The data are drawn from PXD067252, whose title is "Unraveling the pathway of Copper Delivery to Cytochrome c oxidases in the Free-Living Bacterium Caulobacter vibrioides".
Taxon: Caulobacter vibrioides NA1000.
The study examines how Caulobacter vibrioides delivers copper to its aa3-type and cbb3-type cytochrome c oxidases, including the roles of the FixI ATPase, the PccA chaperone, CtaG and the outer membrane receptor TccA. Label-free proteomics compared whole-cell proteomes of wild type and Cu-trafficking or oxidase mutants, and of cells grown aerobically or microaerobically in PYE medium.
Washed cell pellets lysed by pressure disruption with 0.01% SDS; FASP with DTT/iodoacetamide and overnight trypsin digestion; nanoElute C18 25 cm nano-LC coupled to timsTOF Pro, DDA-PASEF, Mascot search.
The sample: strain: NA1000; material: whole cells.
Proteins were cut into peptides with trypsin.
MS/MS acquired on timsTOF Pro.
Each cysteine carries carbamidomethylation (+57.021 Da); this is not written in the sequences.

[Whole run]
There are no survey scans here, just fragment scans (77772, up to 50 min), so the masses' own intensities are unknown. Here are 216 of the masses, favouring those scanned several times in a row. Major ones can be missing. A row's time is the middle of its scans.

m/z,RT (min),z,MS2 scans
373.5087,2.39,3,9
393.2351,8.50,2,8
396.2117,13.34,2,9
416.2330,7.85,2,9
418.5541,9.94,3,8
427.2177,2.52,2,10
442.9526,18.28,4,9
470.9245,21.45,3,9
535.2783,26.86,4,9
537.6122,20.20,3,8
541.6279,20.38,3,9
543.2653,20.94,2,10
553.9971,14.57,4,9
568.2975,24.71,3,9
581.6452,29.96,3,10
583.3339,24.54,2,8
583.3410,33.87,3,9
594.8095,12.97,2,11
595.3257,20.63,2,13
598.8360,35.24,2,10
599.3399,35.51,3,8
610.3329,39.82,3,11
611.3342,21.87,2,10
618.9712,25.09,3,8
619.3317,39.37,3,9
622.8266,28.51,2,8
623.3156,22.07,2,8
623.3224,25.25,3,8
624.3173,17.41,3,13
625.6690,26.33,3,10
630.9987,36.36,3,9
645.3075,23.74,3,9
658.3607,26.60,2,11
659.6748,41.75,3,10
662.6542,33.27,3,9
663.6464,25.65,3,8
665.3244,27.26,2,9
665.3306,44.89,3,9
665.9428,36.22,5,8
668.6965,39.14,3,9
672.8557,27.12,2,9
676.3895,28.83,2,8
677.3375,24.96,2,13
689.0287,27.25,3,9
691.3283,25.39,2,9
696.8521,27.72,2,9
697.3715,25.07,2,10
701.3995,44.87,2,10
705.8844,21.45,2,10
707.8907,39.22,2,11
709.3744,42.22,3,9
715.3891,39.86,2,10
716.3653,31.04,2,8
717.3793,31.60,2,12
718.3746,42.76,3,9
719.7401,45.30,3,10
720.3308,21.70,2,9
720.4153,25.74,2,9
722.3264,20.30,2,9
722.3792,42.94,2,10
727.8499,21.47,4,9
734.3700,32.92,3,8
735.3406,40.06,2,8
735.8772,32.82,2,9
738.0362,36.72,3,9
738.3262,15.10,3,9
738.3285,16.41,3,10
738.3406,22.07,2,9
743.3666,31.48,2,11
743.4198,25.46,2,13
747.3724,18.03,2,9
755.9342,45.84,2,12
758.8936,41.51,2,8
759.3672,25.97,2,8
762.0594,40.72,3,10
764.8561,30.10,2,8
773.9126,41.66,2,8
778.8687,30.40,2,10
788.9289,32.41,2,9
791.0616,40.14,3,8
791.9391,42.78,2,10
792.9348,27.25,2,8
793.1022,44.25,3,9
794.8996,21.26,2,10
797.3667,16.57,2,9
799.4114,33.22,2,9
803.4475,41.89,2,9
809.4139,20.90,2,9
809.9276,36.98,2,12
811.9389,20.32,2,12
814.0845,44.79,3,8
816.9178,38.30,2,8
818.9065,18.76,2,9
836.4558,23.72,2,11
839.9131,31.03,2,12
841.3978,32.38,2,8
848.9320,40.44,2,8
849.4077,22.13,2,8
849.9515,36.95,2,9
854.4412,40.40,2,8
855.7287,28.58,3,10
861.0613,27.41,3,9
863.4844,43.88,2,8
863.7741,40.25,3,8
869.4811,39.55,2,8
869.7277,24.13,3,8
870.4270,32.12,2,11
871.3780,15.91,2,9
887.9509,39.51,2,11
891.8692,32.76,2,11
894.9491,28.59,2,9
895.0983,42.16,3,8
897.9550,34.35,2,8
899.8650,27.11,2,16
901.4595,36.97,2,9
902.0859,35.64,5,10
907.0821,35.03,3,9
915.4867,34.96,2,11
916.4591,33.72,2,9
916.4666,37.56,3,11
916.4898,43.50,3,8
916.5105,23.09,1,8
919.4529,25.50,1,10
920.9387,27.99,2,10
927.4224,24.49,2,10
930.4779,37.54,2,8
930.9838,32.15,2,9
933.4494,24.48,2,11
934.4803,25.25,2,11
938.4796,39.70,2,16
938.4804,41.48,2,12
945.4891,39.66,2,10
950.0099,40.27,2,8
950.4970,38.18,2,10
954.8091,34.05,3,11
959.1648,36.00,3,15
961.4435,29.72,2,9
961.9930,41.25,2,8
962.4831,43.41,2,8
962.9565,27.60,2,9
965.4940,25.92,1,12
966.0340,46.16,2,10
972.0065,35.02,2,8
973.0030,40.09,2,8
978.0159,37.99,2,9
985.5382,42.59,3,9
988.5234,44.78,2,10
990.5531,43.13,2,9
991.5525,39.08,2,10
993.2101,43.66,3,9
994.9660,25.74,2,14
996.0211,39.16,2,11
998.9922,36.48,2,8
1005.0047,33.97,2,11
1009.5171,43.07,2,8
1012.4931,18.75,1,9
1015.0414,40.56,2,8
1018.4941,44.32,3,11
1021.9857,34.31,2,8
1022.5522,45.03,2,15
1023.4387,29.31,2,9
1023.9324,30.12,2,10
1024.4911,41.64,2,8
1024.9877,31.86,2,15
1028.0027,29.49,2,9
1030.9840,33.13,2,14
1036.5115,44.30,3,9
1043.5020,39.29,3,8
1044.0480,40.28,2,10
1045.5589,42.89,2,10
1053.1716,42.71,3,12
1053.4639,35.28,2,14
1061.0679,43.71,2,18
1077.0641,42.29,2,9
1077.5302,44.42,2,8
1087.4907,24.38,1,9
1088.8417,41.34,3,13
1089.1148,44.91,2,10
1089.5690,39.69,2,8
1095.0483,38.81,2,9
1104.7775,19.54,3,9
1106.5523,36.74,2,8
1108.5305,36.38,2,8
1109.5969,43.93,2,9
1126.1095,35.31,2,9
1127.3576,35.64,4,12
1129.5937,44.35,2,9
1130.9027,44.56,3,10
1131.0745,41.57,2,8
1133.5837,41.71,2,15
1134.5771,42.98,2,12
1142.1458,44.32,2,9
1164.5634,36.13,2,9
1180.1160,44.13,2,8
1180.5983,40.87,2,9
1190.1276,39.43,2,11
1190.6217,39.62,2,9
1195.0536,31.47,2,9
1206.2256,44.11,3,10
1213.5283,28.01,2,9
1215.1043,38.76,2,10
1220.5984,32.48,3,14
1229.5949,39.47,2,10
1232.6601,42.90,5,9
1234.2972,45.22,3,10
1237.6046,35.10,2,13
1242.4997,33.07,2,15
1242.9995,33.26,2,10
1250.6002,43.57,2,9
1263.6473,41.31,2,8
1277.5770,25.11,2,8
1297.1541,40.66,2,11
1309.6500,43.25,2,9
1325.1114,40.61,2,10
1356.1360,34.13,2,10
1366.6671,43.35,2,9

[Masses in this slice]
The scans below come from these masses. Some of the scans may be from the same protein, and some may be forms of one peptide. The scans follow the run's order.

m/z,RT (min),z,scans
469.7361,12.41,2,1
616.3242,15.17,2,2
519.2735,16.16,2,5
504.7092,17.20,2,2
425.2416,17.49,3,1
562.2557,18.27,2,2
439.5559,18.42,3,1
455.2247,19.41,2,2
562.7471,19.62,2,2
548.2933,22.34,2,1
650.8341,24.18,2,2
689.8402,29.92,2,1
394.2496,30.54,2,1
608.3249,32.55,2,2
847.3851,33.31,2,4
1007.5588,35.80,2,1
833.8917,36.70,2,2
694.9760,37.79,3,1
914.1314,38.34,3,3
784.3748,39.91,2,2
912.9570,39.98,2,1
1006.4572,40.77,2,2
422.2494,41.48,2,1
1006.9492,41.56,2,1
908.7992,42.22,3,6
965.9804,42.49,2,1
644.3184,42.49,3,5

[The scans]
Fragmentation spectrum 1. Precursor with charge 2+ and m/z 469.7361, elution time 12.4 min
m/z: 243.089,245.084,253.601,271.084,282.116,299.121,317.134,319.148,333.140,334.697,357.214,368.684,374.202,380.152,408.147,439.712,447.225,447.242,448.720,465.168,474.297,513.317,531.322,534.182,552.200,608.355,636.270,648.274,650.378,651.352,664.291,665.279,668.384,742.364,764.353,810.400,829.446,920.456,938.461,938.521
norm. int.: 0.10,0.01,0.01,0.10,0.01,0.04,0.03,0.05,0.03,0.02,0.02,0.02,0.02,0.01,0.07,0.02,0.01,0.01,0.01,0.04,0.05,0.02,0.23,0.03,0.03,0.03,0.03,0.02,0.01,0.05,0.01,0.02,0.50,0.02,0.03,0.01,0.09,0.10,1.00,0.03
Peptide call: no reliable match

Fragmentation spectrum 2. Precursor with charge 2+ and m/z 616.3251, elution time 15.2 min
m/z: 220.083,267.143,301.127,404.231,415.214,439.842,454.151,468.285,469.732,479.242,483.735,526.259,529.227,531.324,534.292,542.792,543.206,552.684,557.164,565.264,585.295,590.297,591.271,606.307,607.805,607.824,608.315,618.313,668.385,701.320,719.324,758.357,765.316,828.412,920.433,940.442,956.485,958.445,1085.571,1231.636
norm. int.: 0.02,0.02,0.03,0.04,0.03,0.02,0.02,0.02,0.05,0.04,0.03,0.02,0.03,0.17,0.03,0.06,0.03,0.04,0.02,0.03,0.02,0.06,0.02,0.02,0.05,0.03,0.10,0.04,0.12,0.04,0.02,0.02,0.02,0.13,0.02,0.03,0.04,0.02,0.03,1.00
Peptide call: FKQCHGSLVR
Reliability: near certain, 99%
Source protein: Protein translocase subunit SecA (secA, B8H392)
Peak assignments:
404.23 b3
469.73 y8-H2O++
531.32 y5
542.79 y9++
607.81 precursor-NH3++
668.39 y6
701.32 b5
828.41 y7
940.44 b8-H2O
956.49 y8
958.45 b8
1231.64 precursor

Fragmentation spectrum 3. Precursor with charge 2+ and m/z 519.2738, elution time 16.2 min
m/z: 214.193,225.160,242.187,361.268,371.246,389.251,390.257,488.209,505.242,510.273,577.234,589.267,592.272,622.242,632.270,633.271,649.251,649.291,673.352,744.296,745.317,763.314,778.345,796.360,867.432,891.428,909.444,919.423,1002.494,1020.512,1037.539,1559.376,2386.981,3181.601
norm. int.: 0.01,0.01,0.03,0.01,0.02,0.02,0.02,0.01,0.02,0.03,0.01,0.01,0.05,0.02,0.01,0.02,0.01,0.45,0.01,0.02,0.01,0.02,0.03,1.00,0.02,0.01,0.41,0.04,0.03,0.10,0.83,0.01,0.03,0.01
Peptide call: KLFGSSNER
Reliability: near certain, 99%
Source protein: Protein translocase subunit SecA (secA, B8H392)
Peak assignments:
214.19 a2
225.16 b2-NH3
242.19 b2
371.25 b3-H2O
389.25 b3
488.21 y4-NH3
505.24 y4
510.27 precursor-H2O++
592.27 y5
632.27 y6-NH3
649.29 y6
778.35 y7-H2O
796.36 y7
891.43 y8-H2O
909.44 y8
1037.54 precursor

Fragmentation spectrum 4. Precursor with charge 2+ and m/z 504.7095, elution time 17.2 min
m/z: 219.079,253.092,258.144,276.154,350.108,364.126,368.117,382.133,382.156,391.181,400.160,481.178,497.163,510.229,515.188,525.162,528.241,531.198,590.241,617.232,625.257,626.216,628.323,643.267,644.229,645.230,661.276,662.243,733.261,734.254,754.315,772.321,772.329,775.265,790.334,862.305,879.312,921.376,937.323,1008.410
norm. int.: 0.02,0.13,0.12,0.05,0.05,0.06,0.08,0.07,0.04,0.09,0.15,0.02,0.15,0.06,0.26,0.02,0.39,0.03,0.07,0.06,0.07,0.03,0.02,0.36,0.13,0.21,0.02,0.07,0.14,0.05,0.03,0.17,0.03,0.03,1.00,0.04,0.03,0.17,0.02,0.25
Peptide call: SMFDHDEK
Reliability: near certain, 99%
Source protein: Protein translocase subunit SecA (secA, B8H392)
Peak assignments:
219.08 b2
253.09 int(DH)
258.14 y2-H2O
276.15 y2
364.13 int(HDE-H2O)
368.12 int(DHD)
382.13 int(HDE)
391.18 y3
400.16 int(FDH)
481.18 b4
497.16 int(DHDE)
510.23 y4-H2O
515.19 int(FDHD)
528.24 y4
531.20 int(MFDH)
625.26 y5-H2O
643.27 y5
733.26 b6
772.33 y6-H2O
790.33 y6
862.31 b7
921.38 y7
1008.41 precursor

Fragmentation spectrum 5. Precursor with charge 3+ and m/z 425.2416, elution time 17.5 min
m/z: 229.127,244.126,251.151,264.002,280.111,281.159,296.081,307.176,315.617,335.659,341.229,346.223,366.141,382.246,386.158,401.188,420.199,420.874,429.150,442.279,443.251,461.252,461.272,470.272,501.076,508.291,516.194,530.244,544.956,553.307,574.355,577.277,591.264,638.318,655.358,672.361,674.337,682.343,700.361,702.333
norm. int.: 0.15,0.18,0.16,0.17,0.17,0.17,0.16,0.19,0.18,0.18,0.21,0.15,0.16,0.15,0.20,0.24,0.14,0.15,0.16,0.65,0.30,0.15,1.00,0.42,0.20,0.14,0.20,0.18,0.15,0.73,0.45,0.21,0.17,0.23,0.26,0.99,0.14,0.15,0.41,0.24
Peptide call: ARLETEIADKK
Reliability: very likely, 90%
Source protein: Protein translocase subunit SecA (secA, B8H392)
Peak assignments:
341.23 b3
442.28 a4
461.27 y4
470.27 b4
553.31 b5-H2O
574.36 y5
700.36 b6

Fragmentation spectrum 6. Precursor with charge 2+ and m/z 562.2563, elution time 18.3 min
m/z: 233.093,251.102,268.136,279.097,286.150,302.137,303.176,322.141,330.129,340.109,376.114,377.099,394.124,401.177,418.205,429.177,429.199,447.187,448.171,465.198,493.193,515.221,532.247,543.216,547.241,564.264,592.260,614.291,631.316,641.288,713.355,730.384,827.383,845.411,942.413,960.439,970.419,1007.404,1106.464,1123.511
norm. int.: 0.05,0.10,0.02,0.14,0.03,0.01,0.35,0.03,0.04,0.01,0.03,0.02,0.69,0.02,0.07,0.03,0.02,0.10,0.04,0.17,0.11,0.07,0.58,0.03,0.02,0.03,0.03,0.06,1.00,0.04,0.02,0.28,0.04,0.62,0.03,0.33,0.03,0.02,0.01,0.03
Peptide call: YDDVVNDQR
Reliability: near certain, 99%
Source protein: Protein translocase subunit SecA (secA, B8H392)
Peak assignments:
251.10 a2
279.10 b2
286.15 y2-NH3
303.18 y2
330.13 int(DDV)
376.11 b3-H2O
394.12 b3
401.18 y3-NH3
418.21 y3
429.20 int(DDVV)
465.20 a4
493.19 b4
515.22 y4-NH3
532.25 y4
564.26 a5
592.26 b5
614.29 y5-NH3
631.32 y5
713.36 y6-NH3
730.38 y6
845.41 y7
960.44 y8

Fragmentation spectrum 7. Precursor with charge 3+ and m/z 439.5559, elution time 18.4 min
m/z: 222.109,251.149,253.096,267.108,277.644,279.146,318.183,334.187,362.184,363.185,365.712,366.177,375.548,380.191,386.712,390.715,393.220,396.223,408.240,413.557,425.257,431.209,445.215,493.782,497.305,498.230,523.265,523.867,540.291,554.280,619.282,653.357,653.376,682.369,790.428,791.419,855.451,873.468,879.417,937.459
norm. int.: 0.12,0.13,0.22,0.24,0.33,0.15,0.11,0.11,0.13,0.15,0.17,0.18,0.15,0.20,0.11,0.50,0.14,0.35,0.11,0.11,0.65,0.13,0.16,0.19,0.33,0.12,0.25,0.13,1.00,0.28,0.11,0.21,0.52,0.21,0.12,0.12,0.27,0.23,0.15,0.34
Peptide call: EHLM(ox)HLDHLR
Reliability: near certain, 99%
Source protein: Protein translocase subunit SecA (secA, B8H392)
Peak assignments:
251.15 int(HL)
267.11 b2
318.18 y5-H2O++
362.18 b3-H2O
366.18 int(HLD)
380.19 b3
386.71 y6-H2O++
408.24 y3-NH3
425.26 y3
523.27 y4-NH3
540.29 y4
653.38 y5
790.43 y6
873.47 y7-CH4SO
937.46 y7

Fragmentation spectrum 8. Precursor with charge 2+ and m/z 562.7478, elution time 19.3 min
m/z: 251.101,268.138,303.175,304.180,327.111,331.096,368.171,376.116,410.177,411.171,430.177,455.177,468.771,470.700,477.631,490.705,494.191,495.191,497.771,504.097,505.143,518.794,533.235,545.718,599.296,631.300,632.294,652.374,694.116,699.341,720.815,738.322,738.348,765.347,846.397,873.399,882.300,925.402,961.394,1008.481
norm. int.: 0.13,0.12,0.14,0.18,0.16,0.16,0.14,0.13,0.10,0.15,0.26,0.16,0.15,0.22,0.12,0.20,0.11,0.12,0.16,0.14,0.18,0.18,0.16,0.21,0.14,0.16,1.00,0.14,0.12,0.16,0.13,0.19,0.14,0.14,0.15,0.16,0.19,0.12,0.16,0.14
Compared with scan 6, the neutral mass is about 0.98 Da heavier. Shared peaks include scan 6's y2. Shifted by that mass: scan 6's y4 to 533.24, y5 to 632.29, y7 to 846.40.
Peptide call: YDDVVN(deam)DQR
Reliability: very likely, 90%
Alternatives: YDDVVNDQ(deam)R [long shot, 5%]
The doubt is over which residue is modified.
Source protein: Protein translocase subunit SecA (secA, B8H392)
Peak assignments under the best match:
251.10 a2
303.18 y2
376.12 b3-H2O
533.24 y4
632.29 y5
846.40 y7

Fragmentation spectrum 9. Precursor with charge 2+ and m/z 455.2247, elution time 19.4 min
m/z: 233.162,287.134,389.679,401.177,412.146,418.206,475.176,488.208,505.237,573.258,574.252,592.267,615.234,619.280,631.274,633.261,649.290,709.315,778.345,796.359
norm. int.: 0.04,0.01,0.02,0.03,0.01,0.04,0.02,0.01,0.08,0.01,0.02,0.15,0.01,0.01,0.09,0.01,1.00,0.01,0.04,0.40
Relative to scan 3, this peptide measures about 128.10 Da lighter. Shared peaks include scan 3's y4, y5, y6 and y7.
Peptide call: LFGSSNER
Reliability: near certain, 99%
Source protein: Protein translocase subunit SecA (secA, B8H392)
Peak assignments:
233.16 a2
287.13 y2-NH3
389.68 y7-H2O++
401.18 y3-NH3
418.21 y3
488.21 y4-NH3
505.24 y4
592.27 y5
631.27 y6-H2O
649.29 y6
778.35 y7-H2O
796.36 y7

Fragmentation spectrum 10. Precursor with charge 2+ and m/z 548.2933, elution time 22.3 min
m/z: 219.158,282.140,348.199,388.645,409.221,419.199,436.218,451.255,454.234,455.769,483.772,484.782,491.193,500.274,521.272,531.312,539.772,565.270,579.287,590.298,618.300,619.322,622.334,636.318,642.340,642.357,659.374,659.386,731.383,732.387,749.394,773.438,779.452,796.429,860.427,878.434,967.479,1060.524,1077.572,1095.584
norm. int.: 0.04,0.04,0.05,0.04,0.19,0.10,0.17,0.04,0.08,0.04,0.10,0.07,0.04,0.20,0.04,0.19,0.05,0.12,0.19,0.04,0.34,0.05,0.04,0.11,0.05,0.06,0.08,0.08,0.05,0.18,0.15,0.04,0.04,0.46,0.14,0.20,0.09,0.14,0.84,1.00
Peptide call: EGLHQAIEAK
Reliability: near certain, 99%
Source protein: Protein translocase subunit SecA (secA, B8H392)
Peak assignments:
419.20 b4-H2O
483.77 y9++
531.31 y5
565.27 b5
618.30 b6-H2O
642.34 y6-NH3
659.37 y6
731.38 b7-H2O
749.39 b7
796.43 y7
860.43 b8-H2O
878.43 b8
1095.58 precursor

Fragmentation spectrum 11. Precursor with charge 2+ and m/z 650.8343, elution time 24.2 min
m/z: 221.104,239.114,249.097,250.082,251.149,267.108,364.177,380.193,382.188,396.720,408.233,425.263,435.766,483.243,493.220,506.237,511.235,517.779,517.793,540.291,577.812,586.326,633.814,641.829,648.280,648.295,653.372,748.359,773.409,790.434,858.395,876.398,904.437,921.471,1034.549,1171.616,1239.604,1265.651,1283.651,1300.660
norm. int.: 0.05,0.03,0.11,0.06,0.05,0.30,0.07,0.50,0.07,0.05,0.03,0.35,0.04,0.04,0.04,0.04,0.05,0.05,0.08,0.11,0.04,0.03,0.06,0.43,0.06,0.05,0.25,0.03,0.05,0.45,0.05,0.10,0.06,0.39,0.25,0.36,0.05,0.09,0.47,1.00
Compared with scan 7, this peptide measures about 15.99 Da lighter. Recurring here: scan 7's b2, b3, y3, y4, y5 and y6. Shifted by that mass: that scan's y7 to 921.47.
Peptide call: EHLMHLDHLR
Reliability: near certain, 99%
Source protein: Protein translocase subunit SecA (secA, B8H392)
Peak assignments:
239.11 a2
249.10 b2-H2O
251.15 int(HL)
267.11 b2
380.19 b3
382.19 int(HLM)
408.23 y3-NH3
425.26 y3
493.22 b4-H2O
511.24 b4
517.78 y8++
540.29 y4
641.83 precursor-H2O++
648.30 b5
653.37 y5
773.41 y6-NH3
790.43 y6
858.40 b7-H2O
876.40 b7
904.44 y7-NH3
921.47 y7
1034.55 y8
1171.62 y9
1300.66 precursor

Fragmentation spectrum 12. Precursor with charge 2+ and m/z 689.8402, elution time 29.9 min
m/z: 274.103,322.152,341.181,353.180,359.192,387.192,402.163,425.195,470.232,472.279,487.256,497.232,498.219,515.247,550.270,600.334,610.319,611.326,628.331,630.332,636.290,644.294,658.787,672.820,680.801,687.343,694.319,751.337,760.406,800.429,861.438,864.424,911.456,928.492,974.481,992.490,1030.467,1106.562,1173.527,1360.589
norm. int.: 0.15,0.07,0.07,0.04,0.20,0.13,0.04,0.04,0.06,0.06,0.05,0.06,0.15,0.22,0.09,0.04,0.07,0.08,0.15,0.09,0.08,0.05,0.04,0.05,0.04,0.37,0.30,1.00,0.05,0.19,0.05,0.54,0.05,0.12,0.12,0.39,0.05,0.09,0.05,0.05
Peptide call: GTDIQLGGSIDM(ox)R
Reliability: near certain, 99%
Source protein: Protein translocase subunit SecA (secA, B8H392)
Peak assignments:
274.10 b3
322.15 y2
359.19 a4
387.19 b4
497.23 b5-H2O
498.22 b5-NH3
515.25 b5
550.27 y4
600.33 a6
610.32 b6-H2O
628.33 b6
687.34 y7-CH4SO
694.32 y6
751.34 y7
800.43 y8-CH4SO
864.42 y8
928.49 y9-CH4SO
974.48 y9-H2O
992.49 y9

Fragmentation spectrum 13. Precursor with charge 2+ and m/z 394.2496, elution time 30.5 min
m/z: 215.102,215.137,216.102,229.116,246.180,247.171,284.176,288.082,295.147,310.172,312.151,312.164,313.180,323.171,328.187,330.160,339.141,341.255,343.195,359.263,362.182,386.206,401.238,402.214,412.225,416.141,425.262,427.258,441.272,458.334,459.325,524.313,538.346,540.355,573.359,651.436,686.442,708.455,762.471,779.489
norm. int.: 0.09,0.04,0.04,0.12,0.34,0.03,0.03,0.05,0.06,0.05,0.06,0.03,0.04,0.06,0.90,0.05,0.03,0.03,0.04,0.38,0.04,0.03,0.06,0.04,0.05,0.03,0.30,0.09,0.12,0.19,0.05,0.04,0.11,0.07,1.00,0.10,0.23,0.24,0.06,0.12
Peptide call: TIDVLVK
Reliability: near certain, 99%
Source protein: Protein translocase subunit SecA (secA, B8H392)
Peak assignments:
215.10 int(DV)
215.14 b2
229.12 int(ID)
246.18 y2
312.15 b3-H2O
328.19 int(IDV)
330.16 b3
341.26 y3-H2O
359.26 y3
458.33 y4
524.31 b5-H2O
573.36 y5
686.44 y6

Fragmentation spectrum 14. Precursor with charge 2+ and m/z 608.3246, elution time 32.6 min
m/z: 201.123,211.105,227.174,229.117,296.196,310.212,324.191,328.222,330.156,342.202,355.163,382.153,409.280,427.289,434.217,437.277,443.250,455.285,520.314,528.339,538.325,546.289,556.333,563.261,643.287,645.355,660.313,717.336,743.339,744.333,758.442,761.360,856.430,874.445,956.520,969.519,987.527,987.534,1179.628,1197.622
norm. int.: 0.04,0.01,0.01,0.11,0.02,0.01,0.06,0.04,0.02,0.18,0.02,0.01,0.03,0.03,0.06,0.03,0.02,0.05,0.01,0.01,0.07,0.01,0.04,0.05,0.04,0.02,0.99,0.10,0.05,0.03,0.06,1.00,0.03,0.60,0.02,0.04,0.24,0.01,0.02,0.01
Peptide call: EVIITPEQMR
Reliability: near certain, 99%
Source protein: Protein translocase subunit SecA (secA, B8H392)
Peak assignments:
201.12 a2
211.11 b2-H2O
227.17 int(II)
229.12 b2
310.21 int(IIT-H2O)
324.19 b3-H2O
328.22 int(IIT)
342.20 b3
355.16 int(PEQ)
427.29 a4
434.22 y3
437.28 b4-H2O
455.29 b4
528.34 a5
538.33 b5-H2O
556.33 b5
563.26 y4
643.29 y5-NH3
660.31 y5
744.33 y6-NH3
761.36 y6
856.43 y7-H2O
874.45 y7
969.52 y8-H2O
987.53 y8

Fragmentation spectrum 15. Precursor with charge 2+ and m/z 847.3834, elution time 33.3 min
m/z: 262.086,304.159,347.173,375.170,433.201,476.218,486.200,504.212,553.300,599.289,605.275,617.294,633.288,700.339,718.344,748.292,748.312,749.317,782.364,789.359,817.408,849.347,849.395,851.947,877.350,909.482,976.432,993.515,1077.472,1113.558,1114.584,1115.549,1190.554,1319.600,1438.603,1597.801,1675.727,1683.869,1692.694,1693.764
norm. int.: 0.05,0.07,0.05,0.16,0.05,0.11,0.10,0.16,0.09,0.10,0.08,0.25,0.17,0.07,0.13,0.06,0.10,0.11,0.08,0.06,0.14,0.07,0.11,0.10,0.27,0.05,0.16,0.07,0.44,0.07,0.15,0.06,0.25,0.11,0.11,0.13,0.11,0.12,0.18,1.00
Peptide call: GM(ox)GLEITVEDEAEER
Reliability: near certain, 99%
Source protein: Protein translocase subunit SecA (secA, B8H392)
Peak assignments:
262.09 b3
304.16 y2
347.17 a4
375.17 b4
433.20 y3
476.22 a5
486.20 b5-H2O
504.21 b5
553.30 b6-CH4SO
599.29 b6-H2O
617.29 b6
633.29 y5
700.34 b7-H2O
718.34 b7
748.31 y6
817.41 b8
877.35 y7
976.43 y8
1077.47 y9
1190.55 y10
1319.60 y11
1693.76 precursor

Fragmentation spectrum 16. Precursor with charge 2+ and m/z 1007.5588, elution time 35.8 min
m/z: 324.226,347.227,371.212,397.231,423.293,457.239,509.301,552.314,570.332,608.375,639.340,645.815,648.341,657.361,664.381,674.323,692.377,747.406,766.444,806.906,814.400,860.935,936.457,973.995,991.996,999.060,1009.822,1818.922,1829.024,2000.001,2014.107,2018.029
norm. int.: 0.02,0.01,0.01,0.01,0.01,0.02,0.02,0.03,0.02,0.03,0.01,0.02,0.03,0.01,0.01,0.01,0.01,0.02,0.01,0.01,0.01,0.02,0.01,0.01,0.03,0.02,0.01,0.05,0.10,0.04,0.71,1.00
Peptide call: GQPILVGTVSIEKSEELSK
Reliability: very likely, 90%
Source protein: Protein translocase subunit SecA (secA, B8H392)
Peak assignments:
347.23 y3
509.30 b5
608.38 b6
766.44 b8
1829.02 y17
2014.11 precursor

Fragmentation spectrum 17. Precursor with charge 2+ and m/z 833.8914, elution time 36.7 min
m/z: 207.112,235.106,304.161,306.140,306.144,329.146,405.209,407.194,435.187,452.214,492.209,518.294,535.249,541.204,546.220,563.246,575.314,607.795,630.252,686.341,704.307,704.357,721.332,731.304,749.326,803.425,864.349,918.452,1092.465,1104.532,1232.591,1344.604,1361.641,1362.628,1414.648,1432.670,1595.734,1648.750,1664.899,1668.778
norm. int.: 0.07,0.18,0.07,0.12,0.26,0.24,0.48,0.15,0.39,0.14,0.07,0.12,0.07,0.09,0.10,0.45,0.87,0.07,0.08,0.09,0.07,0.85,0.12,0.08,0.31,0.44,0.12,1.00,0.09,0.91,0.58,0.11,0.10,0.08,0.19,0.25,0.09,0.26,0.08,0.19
Peptide call: AYAEQWDVEGLTER
Reliability: near certain, 99%
Source protein: Protein translocase subunit SecA (secA, B8H392)
Peak assignments:
207.11 a2
235.11 b2
304.16 y2
306.14 b3
329.15 int(AEQ)
405.21 y3
407.19 a4
435.19 b4
492.21 int(YAEQ)
518.29 y4
535.25 a5
546.22 b5-NH3
563.25 b5
575.31 y5
607.80 y10-H2O++
686.34 y6-H2O
704.36 y6
721.33 a6
749.33 b6
803.43 y7
864.35 b7
918.45 y8
1092.47 b9
1104.53 y9
1232.59 y10
1344.60 y11-NH3
1361.64 y11
1414.65 y12-H2O
1432.67 y12
1595.73 y13

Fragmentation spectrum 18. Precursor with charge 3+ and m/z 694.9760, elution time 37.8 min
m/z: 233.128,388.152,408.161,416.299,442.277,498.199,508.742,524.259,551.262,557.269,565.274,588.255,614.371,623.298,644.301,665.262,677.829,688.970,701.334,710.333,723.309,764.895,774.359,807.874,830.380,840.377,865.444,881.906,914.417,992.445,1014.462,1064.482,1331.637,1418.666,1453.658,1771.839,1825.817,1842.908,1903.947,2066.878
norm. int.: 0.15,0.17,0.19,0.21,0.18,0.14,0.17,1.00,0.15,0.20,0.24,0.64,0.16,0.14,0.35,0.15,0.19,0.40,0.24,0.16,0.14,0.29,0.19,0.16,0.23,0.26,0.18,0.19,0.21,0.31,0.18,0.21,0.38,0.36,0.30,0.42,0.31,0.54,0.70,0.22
Peptide call: QEFMESSDLSDIIHEM(ox)R
Reliability: very likely, 90%
Source protein: Protein translocase subunit SecA (secA, B8H392)
Peak assignments:
388.15 b3-NH3
408.16 int(EFM)
508.74 y8++
524.26 y4-CH4SO
588.26 y4
665.26 b5
688.97 precursor-H2O+++
701.33 y5
774.36 y13++
807.87 b14-H2O++
1331.64 y11
1418.67 y12
1825.82 y15
Probable second peptide in the scan: IGPGQHYNPYMAGDLTAYWSGSHEK, 4+, precursor 695.57. Ions: y5 557.27, y6 644.30, y7 830.38, y9 1064.48

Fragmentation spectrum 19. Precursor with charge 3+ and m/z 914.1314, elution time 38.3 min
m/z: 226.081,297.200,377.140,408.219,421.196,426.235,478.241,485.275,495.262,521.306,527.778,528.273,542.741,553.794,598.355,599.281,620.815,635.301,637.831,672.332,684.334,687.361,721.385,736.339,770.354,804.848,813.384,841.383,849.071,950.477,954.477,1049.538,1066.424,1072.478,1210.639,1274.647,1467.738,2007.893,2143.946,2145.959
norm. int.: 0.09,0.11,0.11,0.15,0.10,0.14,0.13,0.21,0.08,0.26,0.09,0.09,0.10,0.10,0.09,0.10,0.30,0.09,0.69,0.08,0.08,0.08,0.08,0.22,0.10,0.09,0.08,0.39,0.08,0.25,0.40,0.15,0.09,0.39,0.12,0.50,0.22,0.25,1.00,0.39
Peptide call: FHEQEAVIVADAGVPGAVTIATNM(ox)AGR
Reliability: very likely, 90%
Source protein: Protein translocase subunit SecA (secA, B8H392)
Peak assignments:
421.20 b7++
426.24 int(PGAVT)
553.79 b10-H2O++
637.83 y13++
684.33 b13++
687.36 y14++
736.34 y7
813.38 a7
841.38 b7
950.48 y9
954.48 b8
1049.54 y10
1274.65 y13

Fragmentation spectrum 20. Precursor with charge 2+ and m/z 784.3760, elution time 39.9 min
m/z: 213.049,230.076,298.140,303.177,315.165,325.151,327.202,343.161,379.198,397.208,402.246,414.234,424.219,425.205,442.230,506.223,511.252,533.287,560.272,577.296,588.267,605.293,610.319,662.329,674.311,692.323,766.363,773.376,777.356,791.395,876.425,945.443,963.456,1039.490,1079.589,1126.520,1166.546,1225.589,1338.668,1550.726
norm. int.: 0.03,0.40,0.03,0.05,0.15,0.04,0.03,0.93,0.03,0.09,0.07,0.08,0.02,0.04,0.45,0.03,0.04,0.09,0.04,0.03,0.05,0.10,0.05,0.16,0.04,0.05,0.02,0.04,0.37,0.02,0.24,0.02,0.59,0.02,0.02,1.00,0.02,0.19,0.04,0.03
Peptide call: DNLVYSVDEMVQR
Reliability: near certain, 99%
Source protein: Protein translocase subunit SecA (secA, B8H392)
Peak assignments:
213.05 b2-NH3
230.08 b2
303.18 y2
315.17 a3
325.15 b3-H2O
327.20 int(NLV)
343.16 b3
402.25 y3
414.23 a4
424.22 b4-H2O
425.21 b4-NH3
442.23 b4
533.29 y4
577.30 a5
588.27 b5-NH3
605.29 b5
662.33 y5
674.31 b6-H2O
692.32 b6
773.38 b7-H2O
777.36 y6
791.40 b7
876.43 y7
945.44 y8-H2O
963.46 y8
1126.52 y9
1225.59 y10
1338.67 y11

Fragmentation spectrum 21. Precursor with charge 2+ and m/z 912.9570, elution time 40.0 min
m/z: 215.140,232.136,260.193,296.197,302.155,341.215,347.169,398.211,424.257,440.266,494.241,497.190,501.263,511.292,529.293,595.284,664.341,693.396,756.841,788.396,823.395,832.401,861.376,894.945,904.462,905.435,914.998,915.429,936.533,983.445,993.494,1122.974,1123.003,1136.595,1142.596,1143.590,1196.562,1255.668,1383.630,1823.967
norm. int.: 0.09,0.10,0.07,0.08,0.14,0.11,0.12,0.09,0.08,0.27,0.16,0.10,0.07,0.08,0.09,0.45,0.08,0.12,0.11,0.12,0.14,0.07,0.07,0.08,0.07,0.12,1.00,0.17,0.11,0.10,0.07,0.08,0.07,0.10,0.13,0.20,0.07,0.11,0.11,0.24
Peptide call: not identified

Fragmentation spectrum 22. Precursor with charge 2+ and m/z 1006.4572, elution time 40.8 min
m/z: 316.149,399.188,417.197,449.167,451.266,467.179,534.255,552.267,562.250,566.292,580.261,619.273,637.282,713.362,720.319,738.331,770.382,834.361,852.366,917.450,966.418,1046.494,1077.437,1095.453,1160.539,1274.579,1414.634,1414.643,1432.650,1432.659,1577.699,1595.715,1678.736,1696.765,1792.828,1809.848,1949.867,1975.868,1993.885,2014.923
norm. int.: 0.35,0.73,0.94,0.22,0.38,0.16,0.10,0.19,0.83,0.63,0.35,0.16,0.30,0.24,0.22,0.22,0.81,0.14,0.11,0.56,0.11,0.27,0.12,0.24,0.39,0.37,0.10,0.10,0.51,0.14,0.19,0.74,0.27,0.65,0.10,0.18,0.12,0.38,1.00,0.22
Peptide call: SDITYGTNNEFGFDYLR
Reliability: near certain, 99%
Source protein: Protein translocase subunit SecA (secA, B8H392)
Peak assignments:
316.15 b3
399.19 b4-H2O
417.20 b4
451.27 y3
552.27 a5
562.25 b5-H2O
566.29 y4
580.26 b5
619.27 b6-H2O
637.28 b6
713.36 y5
720.32 b7-H2O
738.33 b7
770.38 y6
834.36 b8-H2O
852.37 b8
917.45 y7
966.42 b9
1046.49 y8
1095.45 b10
1160.54 y9
1274.58 y10
1414.63 y12-H2O
1432.65 y12
1577.70 y13-H2O
1595.72 y13
1678.74 y14-H2O
1696.77 y14
1792.83 y15-NH3
1809.85 y15

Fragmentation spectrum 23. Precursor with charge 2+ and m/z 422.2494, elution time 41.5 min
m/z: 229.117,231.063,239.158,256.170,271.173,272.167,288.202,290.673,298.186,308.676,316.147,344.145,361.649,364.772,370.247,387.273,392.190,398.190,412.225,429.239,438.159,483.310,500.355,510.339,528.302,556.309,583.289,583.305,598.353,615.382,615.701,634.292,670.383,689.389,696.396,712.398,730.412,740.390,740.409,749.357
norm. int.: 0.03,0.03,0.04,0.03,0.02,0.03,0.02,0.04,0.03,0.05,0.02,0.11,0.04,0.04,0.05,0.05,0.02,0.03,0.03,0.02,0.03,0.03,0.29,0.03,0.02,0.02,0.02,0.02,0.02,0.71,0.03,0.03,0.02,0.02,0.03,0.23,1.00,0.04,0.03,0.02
Peptide call: IDDLVLR
Reliability: near certain, 99%
Source protein: Protein translocase subunit SecA (secA, B8H392)
Peak assignments:
229.12 b2
231.06 int(DD)
271.17 y2-NH3
288.20 y2
316.15 a3
344.15 b3
370.25 y3-NH3
387.27 y3
500.36 y4
598.35 y5-NH3
615.38 y5
712.40 y6-H2O
730.41 y6

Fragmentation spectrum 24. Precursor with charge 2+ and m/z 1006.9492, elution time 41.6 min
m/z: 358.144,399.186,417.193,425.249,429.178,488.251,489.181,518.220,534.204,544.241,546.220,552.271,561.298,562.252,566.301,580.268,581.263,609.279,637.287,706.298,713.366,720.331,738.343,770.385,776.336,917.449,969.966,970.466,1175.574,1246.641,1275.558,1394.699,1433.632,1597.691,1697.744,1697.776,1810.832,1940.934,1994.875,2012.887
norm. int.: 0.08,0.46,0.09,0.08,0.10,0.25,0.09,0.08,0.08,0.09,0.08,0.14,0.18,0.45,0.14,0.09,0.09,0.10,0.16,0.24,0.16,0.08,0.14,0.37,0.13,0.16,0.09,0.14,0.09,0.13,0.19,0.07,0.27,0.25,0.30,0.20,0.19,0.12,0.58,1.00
Against scan 22, the neutral mass is about 0.98 Da heavier. Shared peaks include scan 22's b4, b5, b6, b7, y4, y5, y6 and y7. Moved by the same mass: scan 22's y10 to 1275.56, y12 to 1433.63, y14 to 1697.74, y15 to 1810.83.
Peptide call: SDITYGTNN(deam)EFGFDYLR
Reliability: toss-up, 60%
Alternatives: SDITYGTN(deam)NEFGFDYLR [toss-up, 40%]
The doubt is over which residue is modified.
Source protein: Protein translocase subunit SecA (secA, B8H392)
Peak assignments under the best match:
399.19 b4-H2O
417.19 b4
552.27 a5
562.25 b5-H2O
566.30 y4
580.27 b5
581.26 y9++
637.29 b6
713.37 y5
720.33 b7-H2O
738.34 b7
770.39 y6
917.45 y7
1275.56 y10
1433.63 y12
1697.74 y14
1810.83 y15
2012.89 precursor

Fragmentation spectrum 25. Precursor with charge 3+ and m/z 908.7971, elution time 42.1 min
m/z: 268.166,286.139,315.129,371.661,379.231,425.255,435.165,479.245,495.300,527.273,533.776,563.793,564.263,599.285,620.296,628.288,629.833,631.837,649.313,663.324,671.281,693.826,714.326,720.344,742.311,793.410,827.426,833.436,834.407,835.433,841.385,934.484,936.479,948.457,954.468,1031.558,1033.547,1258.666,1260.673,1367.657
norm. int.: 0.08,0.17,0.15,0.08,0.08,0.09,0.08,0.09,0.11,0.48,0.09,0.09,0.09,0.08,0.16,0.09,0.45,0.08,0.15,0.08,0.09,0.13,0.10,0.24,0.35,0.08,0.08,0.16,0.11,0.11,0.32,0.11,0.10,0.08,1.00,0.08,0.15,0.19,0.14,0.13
Against scan 19, the neutral mass is about 16.00 Da lighter. Recurring here: that scan's b7 and b8. Shifted by that mass, divided by the ion's charge: that scan's y7 to 720.34, y9 to 934.48, y10 to 1033.55, y13 to 1258.67, y13++ to 629.83.
Peptide call: FHEQEAVIVADAGVPGAVTIATNMAGR
Reliability: near certain, 99%
Source protein: Protein translocase subunit SecA (secA, B8H392)
Peak assignments:
286.14 int(VAD)
315.13 int(ADAG)
371.66 b6++
527.27 b9++
620.30 b11++
629.83 y13++
649.31 y6
671.28 b5
714.33 a6
720.34 y7
742.31 b6
827.43 y18-H2O++
833.44 y8
841.39 b7
934.48 y9
954.47 b8
1033.55 y10
1258.67 y13
1367.66 b13

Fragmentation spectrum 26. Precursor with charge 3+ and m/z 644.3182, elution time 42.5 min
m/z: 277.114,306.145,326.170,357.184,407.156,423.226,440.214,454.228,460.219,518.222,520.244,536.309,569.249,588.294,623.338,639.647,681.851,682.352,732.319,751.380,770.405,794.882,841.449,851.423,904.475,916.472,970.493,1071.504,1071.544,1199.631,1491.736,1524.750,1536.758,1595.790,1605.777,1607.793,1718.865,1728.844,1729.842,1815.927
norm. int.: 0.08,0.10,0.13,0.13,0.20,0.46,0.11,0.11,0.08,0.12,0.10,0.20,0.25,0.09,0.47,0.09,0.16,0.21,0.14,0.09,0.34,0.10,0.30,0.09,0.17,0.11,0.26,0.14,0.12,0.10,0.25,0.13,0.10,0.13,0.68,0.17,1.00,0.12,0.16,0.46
Peptide call: DPLNEYKTEAFSLFEK
Reliability: near certain, 99%
Source protein: Protein translocase subunit SecA (secA, B8H392)
Peak assignments:
306.15 int(AFS)
326.17 b3
407.16 int(NEY)
423.23 y3
440.21 b4
454.23 int(PLNE)
520.24 int(LNEY)
536.31 y4
569.25 b5
623.34 y5
681.85 y11++
682.35 y11++ isotope
732.32 b6
770.41 y6
794.88 y13-NH3++
841.45 y7
851.42 y14-NH3++
970.49 y8
1071.54 y9
1199.63 y10
1491.74 y12
1605.78 y13
1718.87 y14
1815.93 y15

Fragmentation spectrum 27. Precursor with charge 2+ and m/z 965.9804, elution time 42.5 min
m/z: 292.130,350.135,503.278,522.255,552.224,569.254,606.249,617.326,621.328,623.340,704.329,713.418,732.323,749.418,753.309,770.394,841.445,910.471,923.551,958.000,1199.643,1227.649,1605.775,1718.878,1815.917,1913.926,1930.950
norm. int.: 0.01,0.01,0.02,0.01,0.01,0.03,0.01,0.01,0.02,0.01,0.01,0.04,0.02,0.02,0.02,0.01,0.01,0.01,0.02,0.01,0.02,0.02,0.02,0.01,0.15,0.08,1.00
The same neutral mass as scan 26, in a different charge state and at about the same time. The peaks in common include scan 26's b6, y5, y6, y7, y10, y13, y14 and y15.
Peptide call: DPLNEYKTEAFSLFEK
Reliability: near certain, 99%
Source protein: Protein translocase subunit SecA (secA, B8H392)
Peak assignments:
552.22 b5-NH3
569.25 b5
623.34 y5
704.33 a6
732.32 b6
770.39 y6
841.45 y7
1199.64 y10
1605.78 y13
1718.88 y14
1815.92 y15
1930.95 precursor

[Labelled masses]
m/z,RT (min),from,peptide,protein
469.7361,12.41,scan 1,no label,-
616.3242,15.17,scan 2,FKQCHGSLVR,secA
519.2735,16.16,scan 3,KLFGSSNER,secA
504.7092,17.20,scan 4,SMFDHDEK,secA
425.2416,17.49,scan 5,ARLETEIADKK,secA
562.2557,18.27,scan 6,YDDVVNDQR,secA
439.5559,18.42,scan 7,EHLM(ox)HLDHLR,secA
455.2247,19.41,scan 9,LFGSSNER,secA
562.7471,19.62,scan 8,YDDVVN(deam)DQR (site uncertain),secA
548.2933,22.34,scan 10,EGLHQAIEAK,secA
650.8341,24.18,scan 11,EHLMHLDHLR,secA
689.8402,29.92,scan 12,GTDIQLGGSIDM(ox)R,secA
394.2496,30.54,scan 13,TIDVLVK,secA
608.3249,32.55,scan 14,EVIITPEQMR,secA
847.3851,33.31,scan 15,GM(ox)GLEITVEDEAEER,secA
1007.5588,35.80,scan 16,GQPILVGTVSIEKSEELSK,secA
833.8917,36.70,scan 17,AYAEQWDVEGLTER,secA
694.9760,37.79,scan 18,QEFMESSDLSDIIHEM(ox)R,secA
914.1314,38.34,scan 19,FHEQEAVIVADAGVPGAVTIATNM(ox)AGR,secA
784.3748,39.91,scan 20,DNLVYSVDEMVQR,secA
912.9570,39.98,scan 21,no label,-
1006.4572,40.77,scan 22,SDITYGTNNEFGFDYLR,secA
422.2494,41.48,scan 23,IDDLVLR,secA
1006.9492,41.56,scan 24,SDITYGTNN(deam)EFGFDYLR (site uncertain),secA
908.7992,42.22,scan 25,FHEQEAVIVADAGVPGAVTIATNMAGR,secA
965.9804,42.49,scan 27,DPLNEYKTEAFSLFEK,secA
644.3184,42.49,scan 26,DPLNEYKTEAFSLFEK,secA

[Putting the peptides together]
- Scans 2, 3, 4, 5, 6, 7, 8, 9, 10, 11, 12, 13, 14, 15, 16, 17, 18, 19, 20, 22, 23, 24, 25, 26 and 27: 20 peptides of Protein translocase subunit SecA (secA, B8H392). These scans cover residues 7-15, 171-200, 237-243, 250-257, 341-350, 439-457, 483-522, 532-557, 660-668, 676-692, 696-702, 708-721, 762-771, 788-797, 809-824 and 914-923 of its 923 residues.